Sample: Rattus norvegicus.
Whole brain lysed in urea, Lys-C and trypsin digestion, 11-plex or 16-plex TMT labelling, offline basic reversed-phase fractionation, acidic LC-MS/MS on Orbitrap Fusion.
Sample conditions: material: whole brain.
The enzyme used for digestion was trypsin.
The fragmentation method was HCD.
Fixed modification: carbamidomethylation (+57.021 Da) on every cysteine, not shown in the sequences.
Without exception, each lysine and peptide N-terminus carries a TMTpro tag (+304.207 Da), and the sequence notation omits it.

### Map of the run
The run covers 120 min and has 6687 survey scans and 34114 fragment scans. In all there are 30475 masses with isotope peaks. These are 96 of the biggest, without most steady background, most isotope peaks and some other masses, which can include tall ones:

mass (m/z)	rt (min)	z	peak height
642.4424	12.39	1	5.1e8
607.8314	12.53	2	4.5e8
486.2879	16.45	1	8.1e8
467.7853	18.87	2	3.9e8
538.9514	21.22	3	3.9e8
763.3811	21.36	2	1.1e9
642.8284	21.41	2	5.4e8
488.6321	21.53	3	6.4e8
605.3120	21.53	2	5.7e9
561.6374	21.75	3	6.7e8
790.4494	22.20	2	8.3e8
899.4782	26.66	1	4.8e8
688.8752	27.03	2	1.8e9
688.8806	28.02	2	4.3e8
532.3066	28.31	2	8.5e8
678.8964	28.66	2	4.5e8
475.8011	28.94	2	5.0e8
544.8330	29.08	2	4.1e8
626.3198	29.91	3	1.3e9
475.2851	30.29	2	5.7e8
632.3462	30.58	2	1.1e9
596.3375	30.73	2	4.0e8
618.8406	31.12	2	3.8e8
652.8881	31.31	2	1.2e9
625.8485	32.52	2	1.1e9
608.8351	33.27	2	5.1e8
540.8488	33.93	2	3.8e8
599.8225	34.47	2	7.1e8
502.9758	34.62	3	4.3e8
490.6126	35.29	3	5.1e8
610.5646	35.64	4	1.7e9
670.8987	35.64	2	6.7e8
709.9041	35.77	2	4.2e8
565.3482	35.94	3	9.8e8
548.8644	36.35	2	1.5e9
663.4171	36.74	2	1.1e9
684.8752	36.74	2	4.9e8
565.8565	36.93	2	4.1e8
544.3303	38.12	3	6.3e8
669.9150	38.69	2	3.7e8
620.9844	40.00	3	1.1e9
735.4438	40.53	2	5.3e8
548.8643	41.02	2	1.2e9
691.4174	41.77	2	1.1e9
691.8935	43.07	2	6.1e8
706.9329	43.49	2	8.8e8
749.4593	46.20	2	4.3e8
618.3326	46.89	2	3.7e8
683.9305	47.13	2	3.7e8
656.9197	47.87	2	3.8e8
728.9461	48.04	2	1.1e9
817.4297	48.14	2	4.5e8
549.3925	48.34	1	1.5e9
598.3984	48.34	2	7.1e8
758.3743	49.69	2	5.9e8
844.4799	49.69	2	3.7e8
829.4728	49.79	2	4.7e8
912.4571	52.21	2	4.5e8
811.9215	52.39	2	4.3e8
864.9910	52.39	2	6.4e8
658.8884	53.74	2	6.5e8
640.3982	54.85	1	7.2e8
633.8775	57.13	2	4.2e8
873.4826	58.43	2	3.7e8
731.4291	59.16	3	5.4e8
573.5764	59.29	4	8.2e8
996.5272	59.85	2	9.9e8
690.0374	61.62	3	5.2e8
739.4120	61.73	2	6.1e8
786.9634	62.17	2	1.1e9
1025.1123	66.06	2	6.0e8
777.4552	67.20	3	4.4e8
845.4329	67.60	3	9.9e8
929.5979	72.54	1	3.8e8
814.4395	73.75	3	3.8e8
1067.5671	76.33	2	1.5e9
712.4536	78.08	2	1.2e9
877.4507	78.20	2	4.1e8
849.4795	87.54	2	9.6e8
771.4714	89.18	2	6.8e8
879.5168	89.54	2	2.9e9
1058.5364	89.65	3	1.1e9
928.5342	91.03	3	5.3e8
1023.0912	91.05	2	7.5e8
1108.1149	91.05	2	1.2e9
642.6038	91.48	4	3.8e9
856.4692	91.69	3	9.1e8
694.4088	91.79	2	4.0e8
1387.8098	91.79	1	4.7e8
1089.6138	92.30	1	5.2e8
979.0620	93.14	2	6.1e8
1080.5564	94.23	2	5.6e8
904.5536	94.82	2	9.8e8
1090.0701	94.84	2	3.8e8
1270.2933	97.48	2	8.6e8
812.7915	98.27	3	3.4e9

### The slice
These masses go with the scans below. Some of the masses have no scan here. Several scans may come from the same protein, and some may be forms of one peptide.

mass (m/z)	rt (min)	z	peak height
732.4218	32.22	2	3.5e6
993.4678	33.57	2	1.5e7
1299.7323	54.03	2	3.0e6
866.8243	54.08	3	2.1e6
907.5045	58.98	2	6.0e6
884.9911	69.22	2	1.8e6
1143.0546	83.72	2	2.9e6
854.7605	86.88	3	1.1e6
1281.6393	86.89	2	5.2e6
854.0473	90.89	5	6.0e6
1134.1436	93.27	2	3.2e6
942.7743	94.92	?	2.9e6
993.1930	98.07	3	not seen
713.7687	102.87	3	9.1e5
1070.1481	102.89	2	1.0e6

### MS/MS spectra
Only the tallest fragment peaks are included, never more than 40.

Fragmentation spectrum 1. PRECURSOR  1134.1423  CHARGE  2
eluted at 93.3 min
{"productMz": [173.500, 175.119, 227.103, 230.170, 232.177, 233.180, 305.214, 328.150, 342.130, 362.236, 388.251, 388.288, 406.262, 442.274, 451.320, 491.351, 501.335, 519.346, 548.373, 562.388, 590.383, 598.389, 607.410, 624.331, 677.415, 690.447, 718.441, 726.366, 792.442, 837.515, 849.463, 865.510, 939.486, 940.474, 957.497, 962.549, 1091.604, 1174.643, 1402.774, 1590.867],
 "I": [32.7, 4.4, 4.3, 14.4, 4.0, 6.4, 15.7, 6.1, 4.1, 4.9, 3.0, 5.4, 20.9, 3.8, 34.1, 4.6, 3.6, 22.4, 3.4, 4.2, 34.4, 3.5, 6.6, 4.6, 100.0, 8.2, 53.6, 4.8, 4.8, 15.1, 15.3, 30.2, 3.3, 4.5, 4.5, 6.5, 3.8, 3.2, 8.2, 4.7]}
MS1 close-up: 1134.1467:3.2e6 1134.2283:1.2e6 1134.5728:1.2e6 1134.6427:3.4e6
Candidate: TLAQFPETLLGDPEK
Certainty: confident, 99%
Source protein: Potassium voltage-gated channel subfamily A member 4 (Kcna4, P15385)
Assigned peaks: 227.103 (internal PE), 305.214 (cleaved tag), 328.150 (internal PET), 342.130 (internal DPE), 406.262 (b1+), 451.320 (y1+), 491.351 (a2+), 501.335 (b2-H2O+), 519.346 (b2+), 562.388 (a3+), 590.383 (b3+), 677.415 (y3+), 690.447 (a4+), 718.441 (b4+), 792.442 (y4+), 837.515 (a5+), 849.463 (y5+), 865.510 (b5+), 1091.604 (b7+), 1174.643 (b8-H2O+), 1402.774 (y10+), 1590.867 (b12+)

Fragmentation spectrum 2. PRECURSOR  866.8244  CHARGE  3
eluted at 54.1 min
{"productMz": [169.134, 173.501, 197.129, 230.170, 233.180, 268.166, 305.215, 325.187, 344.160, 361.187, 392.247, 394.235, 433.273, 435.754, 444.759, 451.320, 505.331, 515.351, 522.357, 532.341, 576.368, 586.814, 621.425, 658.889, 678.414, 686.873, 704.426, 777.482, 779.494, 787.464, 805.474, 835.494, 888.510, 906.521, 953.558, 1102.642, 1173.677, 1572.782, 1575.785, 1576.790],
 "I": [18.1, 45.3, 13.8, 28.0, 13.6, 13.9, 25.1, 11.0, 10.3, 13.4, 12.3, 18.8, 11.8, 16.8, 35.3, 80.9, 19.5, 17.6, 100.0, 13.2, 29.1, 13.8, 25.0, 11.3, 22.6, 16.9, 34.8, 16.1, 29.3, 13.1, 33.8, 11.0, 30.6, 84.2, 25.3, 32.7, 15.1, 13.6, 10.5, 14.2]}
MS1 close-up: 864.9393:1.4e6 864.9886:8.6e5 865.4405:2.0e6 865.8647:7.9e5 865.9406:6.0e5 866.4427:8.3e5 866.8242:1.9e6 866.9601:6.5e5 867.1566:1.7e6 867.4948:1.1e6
Candidate: SIAQTTPVAGSQSLSSGTVAK
Certainty: confident, 99%
Source protein: Serine/arginine repetitive matrix 2 (Srrm2, A0A8I6A2Y2)
Assigned peaks: 169.134 (internal PV-CO), 197.129 (internal PV), 268.166 (internal PVA), 305.215 (cleaved tag), 325.187 (internal PVAG), 392.247 (b1+), 451.320 (y1+), 505.331 (b2+), 522.357 (y2+), 576.368 (b3+), 621.425 (y3+), 704.426 (b4+), 777.482 (a5+), 779.494 (y5+), 787.464 (b5-H2O+), 805.474 (b5+), 888.510 (b6-H2O+), 906.521 (b6+), 953.558 (y7+), 1102.642 (b8+), 1173.677 (b9+)

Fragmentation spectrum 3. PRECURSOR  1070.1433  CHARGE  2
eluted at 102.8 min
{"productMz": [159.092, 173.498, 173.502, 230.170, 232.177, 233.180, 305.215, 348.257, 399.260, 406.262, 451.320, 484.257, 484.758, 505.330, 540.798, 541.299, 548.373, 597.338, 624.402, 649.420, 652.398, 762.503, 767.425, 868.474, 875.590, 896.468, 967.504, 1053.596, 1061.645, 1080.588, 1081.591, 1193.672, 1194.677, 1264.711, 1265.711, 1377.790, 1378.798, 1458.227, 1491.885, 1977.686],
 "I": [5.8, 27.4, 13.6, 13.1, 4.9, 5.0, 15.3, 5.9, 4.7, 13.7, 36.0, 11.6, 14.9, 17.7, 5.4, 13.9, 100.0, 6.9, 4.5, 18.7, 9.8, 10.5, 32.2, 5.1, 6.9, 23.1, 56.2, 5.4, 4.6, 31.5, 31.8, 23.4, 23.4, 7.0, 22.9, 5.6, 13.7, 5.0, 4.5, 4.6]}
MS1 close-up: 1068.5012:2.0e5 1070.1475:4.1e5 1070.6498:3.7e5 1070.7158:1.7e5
Candidate: TVFDEAIIAILTPK
Certainty: fairly confident, 90%
Source protein: Rho-related GTP-binding protein RhoQ (Rhoq, Q9JJL4)
Assigned peaks: 305.215 (cleaved tag), 399.260 (internal AILT), 406.262 (b1+), 451.320 (y1+), 505.330 (b2+), 548.373 (y2+), 624.402 (a3+), 649.420 (y3+), 652.398 (b3+), 762.503 (y4+), 767.425 (b4+), 868.474 (a5+), 875.590 (y5+), 896.468 (b5+), 967.504 (b6+), 1061.645 (parent-NH3++), 1080.588 (b7+), 1081.591 (b7+ M+1), 1193.672 (b8+), 1194.677 (b8+ M+1), 1264.711 (b9+), 1377.790 (b10+)

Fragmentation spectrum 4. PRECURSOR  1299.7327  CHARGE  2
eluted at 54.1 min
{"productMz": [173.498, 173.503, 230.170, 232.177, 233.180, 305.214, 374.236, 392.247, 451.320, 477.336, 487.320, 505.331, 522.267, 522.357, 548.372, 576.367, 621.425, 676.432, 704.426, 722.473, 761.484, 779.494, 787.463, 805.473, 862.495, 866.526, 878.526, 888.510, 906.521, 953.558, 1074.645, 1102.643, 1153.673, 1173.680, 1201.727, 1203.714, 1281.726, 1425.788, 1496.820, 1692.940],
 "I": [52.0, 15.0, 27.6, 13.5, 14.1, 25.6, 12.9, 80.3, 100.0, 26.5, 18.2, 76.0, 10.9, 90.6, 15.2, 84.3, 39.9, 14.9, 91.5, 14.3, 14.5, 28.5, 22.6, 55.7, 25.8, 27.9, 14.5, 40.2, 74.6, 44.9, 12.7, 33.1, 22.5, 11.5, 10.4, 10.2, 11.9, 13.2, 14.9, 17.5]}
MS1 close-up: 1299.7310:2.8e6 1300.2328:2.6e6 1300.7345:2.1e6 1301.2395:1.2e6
The same neutral mass as scan 2, at another charge and at about the same time. Shared peaks include that scan's b6+, b8+, b9+, y1+, y2+, y3+, y5+ and y7+.
Candidate: SIAQTTPVAGSQSLSSGTVAK
Certainty: confident, 99%
Source protein: Serine/arginine repetitive matrix 2 (Srrm2, A0A8I6A2Y2)
Assigned peaks: 305.214 (cleaved tag), 392.247 (b1+), 451.320 (y1+), 477.336 (a2+), 487.320 (b2-H2O+), 505.331 (b2+), 522.357 (y2+), 548.372 (a3+), 576.367 (b3+), 621.425 (y3+), 676.432 (a4+), 704.426 (b4+), 722.473 (y4+), 761.484 (y5-H2O+), 779.494 (y5+), 787.463 (b5-H2O+), 805.473 (b5+), 866.526 (y6+), 878.526 (a6+), 888.510 (b6-H2O+), 906.521 (b6+), 953.558 (y7+), 1074.645 (a8+), 1102.643 (b8+), 1153.673 (y9+), 1173.680 (b9+), 1281.726 (y10+), 1425.788 (y12+), 1496.820 (y13+), 1692.940 (y15+)

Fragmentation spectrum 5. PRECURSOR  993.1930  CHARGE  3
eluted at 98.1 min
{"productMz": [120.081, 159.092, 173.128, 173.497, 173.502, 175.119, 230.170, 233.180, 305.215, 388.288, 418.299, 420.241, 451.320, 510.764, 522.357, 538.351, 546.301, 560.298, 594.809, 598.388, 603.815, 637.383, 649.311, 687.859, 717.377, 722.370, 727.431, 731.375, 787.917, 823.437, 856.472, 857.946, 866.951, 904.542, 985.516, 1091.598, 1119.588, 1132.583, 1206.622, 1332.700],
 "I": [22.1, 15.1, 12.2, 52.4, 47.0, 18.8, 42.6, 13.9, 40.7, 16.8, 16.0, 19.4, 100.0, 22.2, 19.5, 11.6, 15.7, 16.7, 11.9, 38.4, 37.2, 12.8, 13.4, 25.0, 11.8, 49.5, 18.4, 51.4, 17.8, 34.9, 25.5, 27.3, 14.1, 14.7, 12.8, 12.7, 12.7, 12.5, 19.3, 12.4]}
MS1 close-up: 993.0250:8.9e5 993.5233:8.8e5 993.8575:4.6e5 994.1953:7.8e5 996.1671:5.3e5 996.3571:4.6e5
Candidate: RANEMNVSPASLASLFEEEFK
Certainty: confident, 99%
Source protein: cysteine--tRNA ligase (Cars2, A0A8I5ZXZ9)
Assigned peaks: 120.081 (imm(F)), 305.215 (cleaved tag), 451.320 (y1+), 510.764 (b6++), 560.298 (b7++), 594.809 (b8-H2O++), 598.388 (y2+), 603.815 (b8++), 687.859 (b10++), 722.370 (b11-H2O++), 727.431 (y3+), 731.375 (b11++), 787.917 (b12++), 823.437 (b13++), 856.472 (y4+), 857.946 (b14-H2O++), 866.951 (b14++), 985.516 (y5+), 1091.598 (a7+), 1119.588 (b7+), 1132.583 (y6+), 1206.622 (b8+), 1332.700 (y8+)

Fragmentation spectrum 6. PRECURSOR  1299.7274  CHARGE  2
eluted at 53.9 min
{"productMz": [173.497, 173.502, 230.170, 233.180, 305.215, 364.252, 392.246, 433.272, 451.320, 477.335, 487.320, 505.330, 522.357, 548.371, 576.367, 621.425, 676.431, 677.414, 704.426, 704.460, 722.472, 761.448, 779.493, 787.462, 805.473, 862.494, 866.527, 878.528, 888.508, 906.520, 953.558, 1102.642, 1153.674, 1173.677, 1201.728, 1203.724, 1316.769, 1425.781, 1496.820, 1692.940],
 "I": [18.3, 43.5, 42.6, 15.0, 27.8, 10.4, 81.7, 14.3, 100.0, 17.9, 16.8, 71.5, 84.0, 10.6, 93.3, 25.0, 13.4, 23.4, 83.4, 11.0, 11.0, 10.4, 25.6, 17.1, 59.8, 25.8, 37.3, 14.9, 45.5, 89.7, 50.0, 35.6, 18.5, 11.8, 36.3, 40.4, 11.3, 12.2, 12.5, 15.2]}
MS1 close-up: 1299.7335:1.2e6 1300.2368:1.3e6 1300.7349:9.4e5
Same precursor as scan 4 and at about the same time. Shared peaks include scan 4's y4+, y5+, y6+, y7+, y9+, y12+, y13+ and y15+.
Candidate: SIAQTTPVAGSQSLSSGTVAK
Certainty: confident, 99%
Source protein: Serine/arginine repetitive matrix 2 (Srrm2, A0A8I6A2Y2)
Assigned peaks: 305.215 (cleaved tag), 364.252 (a1+), 392.246 (b1+), 451.320 (y1+), 477.335 (a2+), 487.320 (b2-H2O+), 505.330 (b2+), 522.357 (y2+), 548.371 (a3+), 576.367 (b3+), 621.425 (y3+), 676.431 (a4+), 704.426 (b4+), 704.460 (y4-H2O+), 722.472 (y4+), 779.493 (y5+), 787.462 (b5-H2O+), 805.473 (b5+), 866.527 (y6+), 878.528 (a6+), 888.508 (b6-H2O+), 906.520 (b6+), 953.558 (y7+), 1102.642 (b8+), 1153.674 (y9+), 1173.677 (b9+), 1425.781 (y12+), 1496.820 (y13+), 1692.940 (y15+)

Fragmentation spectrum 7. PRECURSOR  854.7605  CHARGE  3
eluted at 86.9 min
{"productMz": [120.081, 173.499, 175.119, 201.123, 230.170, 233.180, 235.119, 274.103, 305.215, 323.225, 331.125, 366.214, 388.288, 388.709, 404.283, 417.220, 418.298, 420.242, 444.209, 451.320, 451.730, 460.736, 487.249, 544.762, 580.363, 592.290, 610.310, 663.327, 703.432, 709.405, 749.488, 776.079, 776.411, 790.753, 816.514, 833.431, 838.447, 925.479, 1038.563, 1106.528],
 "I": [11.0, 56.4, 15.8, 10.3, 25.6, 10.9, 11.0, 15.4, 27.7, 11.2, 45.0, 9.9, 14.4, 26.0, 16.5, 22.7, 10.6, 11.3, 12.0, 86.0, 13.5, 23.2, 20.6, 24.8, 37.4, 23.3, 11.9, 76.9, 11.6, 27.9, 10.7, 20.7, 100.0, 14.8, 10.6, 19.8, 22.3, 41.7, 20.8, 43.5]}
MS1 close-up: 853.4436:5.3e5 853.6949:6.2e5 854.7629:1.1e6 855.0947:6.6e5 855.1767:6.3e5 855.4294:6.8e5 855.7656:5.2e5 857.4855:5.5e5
Candidate: DGDAIGSADLSSMLSEEEK
Certainty: confident, 99%
Source protein: TPD52 like 1 (Tpd52l1, A0A8I6G8U7)
Assigned peaks: 201.123 (internal LS), 274.103 (internal SAD), 305.215 (cleaved tag), 331.125 (internal GSAD), 420.242 (b1+), 451.320 (y1+), 580.363 (y2+), 592.290 (b3+), 663.327 (b4+), 709.405 (y3+), 776.411 (b5+), 833.431 (b6+), 838.447 (y4+), 925.479 (y5+), 1038.563 (y6+), 1106.528 (b9+)

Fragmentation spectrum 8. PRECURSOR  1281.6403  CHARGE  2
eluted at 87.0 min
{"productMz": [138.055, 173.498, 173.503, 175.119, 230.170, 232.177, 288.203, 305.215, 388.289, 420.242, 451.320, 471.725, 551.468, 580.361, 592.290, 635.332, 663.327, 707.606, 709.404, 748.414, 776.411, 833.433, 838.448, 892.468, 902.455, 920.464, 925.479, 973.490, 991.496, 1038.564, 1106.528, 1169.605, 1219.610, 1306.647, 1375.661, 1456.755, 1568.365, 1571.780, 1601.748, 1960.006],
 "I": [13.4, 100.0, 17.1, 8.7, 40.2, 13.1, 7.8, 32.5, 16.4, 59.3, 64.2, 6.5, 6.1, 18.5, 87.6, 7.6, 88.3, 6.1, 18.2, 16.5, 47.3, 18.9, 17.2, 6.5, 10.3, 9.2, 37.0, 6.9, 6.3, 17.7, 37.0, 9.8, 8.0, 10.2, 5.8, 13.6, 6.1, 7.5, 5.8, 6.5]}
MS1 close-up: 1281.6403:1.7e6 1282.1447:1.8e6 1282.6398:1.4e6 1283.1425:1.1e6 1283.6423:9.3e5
Same neutral mass as scan 7, at another charge and at about the same time. Recurring here: scan 7's b6+, b9+, y1+, y2+, y3+, y4+, y5+ and y6+.
Candidate: DGDAIGSADLSSMLSEEEK
Certainty: confident, 99%
Source protein: TPD52 like 1 (Tpd52l1, A0A8I6G8U7)
Assigned peaks: 305.215 (cleaved tag), 420.242 (b1+), 451.320 (y1+), 580.361 (y2+), 592.290 (b3+), 635.332 (a4+), 663.327 (b4+), 709.404 (y3+), 748.414 (a5+), 776.411 (b5+), 833.433 (b6+), 838.448 (y4+), 892.468 (a7+), 902.455 (b7-H2O+), 920.464 (b7+), 925.479 (y5+), 973.490 (b8-H2O+), 991.496 (b8+), 1038.564 (y6+), 1106.528 (b9+), 1169.605 (y7+), 1219.610 (b10+), 1306.647 (b11+), 1375.661 (b12-H2O+), 1456.755 (y10+), 1571.780 (y11+)

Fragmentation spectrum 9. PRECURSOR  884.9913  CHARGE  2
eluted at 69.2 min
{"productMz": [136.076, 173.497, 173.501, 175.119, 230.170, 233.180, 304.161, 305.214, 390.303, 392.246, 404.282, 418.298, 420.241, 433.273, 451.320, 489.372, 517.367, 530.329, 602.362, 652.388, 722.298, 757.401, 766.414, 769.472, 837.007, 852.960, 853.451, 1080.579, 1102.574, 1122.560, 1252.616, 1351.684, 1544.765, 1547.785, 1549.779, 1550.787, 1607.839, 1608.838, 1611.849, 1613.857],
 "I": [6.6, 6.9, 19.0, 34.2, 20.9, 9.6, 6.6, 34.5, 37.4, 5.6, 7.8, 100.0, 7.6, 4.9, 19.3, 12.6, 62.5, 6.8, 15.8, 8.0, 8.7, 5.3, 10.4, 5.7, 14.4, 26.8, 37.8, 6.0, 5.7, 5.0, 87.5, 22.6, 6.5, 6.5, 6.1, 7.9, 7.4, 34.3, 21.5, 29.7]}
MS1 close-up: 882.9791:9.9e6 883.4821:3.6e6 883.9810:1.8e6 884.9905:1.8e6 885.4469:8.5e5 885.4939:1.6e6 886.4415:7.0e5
Candidate: LVPSSYSEAVASVR
Certainty: fairly confident, 90%
Source protein: Isoform XA of Plasma membrane calcium-transporting ATPase 4 (Atp2b4, Q64542-2)
Assigned peaks: 136.076 (imm(Y)), 175.119 (y1+), 305.214 (cleaved tag), 390.303 (a1+), 418.298 (b1+), 489.372 (a2+), 517.367 (b2+), 602.362 (y6+), 1252.616 (y12+), 1351.684 (y13+)

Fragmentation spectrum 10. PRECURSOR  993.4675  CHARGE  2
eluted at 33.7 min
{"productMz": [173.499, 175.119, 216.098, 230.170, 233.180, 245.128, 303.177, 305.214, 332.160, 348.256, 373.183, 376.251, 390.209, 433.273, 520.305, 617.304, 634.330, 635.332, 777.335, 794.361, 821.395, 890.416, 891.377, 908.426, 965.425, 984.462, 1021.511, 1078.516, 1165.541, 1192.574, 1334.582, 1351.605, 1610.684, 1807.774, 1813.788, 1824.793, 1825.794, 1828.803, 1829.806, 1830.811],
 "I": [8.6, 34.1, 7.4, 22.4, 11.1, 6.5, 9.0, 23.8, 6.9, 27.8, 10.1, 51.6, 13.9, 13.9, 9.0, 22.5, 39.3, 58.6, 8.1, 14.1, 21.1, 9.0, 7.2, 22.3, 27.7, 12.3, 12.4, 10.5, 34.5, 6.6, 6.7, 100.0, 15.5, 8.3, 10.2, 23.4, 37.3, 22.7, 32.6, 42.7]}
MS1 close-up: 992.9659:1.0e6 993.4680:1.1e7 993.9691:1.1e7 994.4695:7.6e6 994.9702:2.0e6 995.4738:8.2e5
Candidate: AGSDGESIGNCPFSQR
Certainty: confident, 99%
Source protein: Chloride intracellular channel protein 4 (Clic4, Q9Z0W7) (or a close relative)
Assigned peaks: 175.119 (y1+), 216.098 (internal SQ), 245.128 (internal PF), 303.177 (y2+), 305.214 (cleaved tag), 332.160 (internal PFS), 348.256 (a1+), 373.183 (y3-NH3+), 376.251 (b1+), 390.209 (y3+), 433.273 (b2+), 520.305 (b3+), 617.304 (y5-NH3+), 634.330 (y5+), 635.332 (b4+), 777.335 (y14++), 794.361 (y6+), 821.395 (b6+), 890.416 (b7-H2O+), 891.377 (y7-NH3+), 908.426 (b7+), 965.425 (y8+), 984.462 (parent-H2O++), 1021.511 (b8+), 1165.541 (y10+), 1192.574 (b10+), 1351.605 (y12+), 1610.684 (y15+)

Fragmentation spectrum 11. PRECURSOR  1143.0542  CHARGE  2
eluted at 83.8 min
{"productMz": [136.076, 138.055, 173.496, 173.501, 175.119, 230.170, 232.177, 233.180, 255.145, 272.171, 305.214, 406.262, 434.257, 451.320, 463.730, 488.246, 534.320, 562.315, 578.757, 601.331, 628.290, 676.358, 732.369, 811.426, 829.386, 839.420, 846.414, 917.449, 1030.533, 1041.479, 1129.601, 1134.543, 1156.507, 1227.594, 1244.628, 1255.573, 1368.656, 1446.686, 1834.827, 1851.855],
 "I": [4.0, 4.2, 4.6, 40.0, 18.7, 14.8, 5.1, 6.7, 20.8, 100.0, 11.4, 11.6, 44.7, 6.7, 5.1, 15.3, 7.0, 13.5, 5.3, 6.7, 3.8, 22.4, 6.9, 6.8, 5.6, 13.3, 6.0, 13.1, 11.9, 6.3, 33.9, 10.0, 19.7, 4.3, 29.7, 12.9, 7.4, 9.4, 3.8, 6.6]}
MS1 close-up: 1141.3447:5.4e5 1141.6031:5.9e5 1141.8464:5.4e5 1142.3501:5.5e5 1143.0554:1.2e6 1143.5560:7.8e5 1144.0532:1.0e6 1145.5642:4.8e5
Candidate: EQNYSDDVLANMISEPR
Certainty: confident, 99%
Source protein: Amyloid-beta precursor protein (App, P08592)
Assigned peaks: 136.076 (imm(Y)), 175.119 (y1+), 255.145 (y2-NH3+), 272.171 (y2+), 305.214 (cleaved tag), 406.262 (a1+), 434.257 (b1+), 488.246 (y4+), 534.320 (a2+), 562.315 (b2+), 601.331 (y5+), 676.358 (b3+), 732.369 (y6+), 811.426 (a4+), 829.386 (y7-NH3+), 839.420 (b4+), 846.414 (y7+), 917.449 (y8+), 1030.533 (y9+), 1041.479 (b6+), 1129.601 (y10+), 1134.543 (parent-NH3++), 1156.507 (b7+), 1227.594 (y11-NH3+), 1244.628 (y11+), 1255.573 (b8+), 1368.656 (b9+), 1446.686 (y13+), 1834.827 (y16-NH3+), 1851.855 (y16+)

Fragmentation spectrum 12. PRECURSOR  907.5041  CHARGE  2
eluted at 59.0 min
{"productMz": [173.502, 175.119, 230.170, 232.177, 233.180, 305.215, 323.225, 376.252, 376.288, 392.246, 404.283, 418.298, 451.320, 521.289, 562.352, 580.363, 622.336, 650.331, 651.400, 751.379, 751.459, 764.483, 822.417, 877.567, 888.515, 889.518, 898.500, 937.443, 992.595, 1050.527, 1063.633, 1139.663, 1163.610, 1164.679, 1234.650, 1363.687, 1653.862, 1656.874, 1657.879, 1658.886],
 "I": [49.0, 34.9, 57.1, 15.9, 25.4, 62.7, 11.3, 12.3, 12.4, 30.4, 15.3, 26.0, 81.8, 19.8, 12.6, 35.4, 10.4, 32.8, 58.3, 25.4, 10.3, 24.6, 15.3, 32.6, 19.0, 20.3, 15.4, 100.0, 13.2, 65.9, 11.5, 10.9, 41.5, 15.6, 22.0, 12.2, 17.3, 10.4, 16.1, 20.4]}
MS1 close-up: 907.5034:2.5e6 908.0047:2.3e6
Candidate: SEETADLLAEK
Certainty: confident, 99%
Source protein: Merlin (Nf2, Q63648)
Assigned peaks: 305.215 (cleaved tag), 392.246 (b1+), 451.320 (y1+), 521.289 (b2+), 562.352 (y2-H2O+), 580.363 (y2+), 622.336 (a3+), 650.331 (b3+), 651.400 (y3+), 751.379 (b4+), 764.483 (y4+), 822.417 (b5+), 877.567 (y5+), 898.500 (parent-H2O++), 937.443 (b6+), 992.595 (y6+), 1050.527 (b7+), 1063.633 (y7+), 1163.610 (b8+), 1164.679 (y8+), 1234.650 (b9+), 1363.687 (b10+)

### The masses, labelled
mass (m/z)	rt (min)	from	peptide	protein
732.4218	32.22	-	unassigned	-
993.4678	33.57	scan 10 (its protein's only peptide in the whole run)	AGSDGESIGNCPFSQR	Clic4 (or a close relative) (rests on one peptide)
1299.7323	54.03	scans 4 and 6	SIAQTTPVAGSQSLSSGTVAK	Srrm2
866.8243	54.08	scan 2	SIAQTTPVAGSQSLSSGTVAK	Srrm2
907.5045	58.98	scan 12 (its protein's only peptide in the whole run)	SEETADLLAEK	Nf2 (rests on one peptide)
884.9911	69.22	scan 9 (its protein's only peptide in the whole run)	LVPSSYSEAVASVR	Atp2b4 (rests on one peptide)
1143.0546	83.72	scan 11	EQNYSDDVLANMISEPR	App
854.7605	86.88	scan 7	DGDAIGSADLSSMLSEEEK	Tpd52l1
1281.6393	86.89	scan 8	DGDAIGSADLSSMLSEEEK	Tpd52l1
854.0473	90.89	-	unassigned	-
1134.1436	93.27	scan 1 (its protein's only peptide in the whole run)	TLAQFPETLLGDPEK	Kcna4 (rests on one peptide)
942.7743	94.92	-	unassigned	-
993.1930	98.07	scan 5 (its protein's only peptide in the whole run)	RANEMNVSPASLASLFEEEFK	Cars2 (rests on one peptide)
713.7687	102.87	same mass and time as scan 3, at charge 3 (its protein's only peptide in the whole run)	TVFDEAIIAILTPK	Rhoq (rests on one peptide)
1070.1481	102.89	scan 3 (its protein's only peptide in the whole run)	TVFDEAIIAILTPK	Rhoq (rests on one peptide)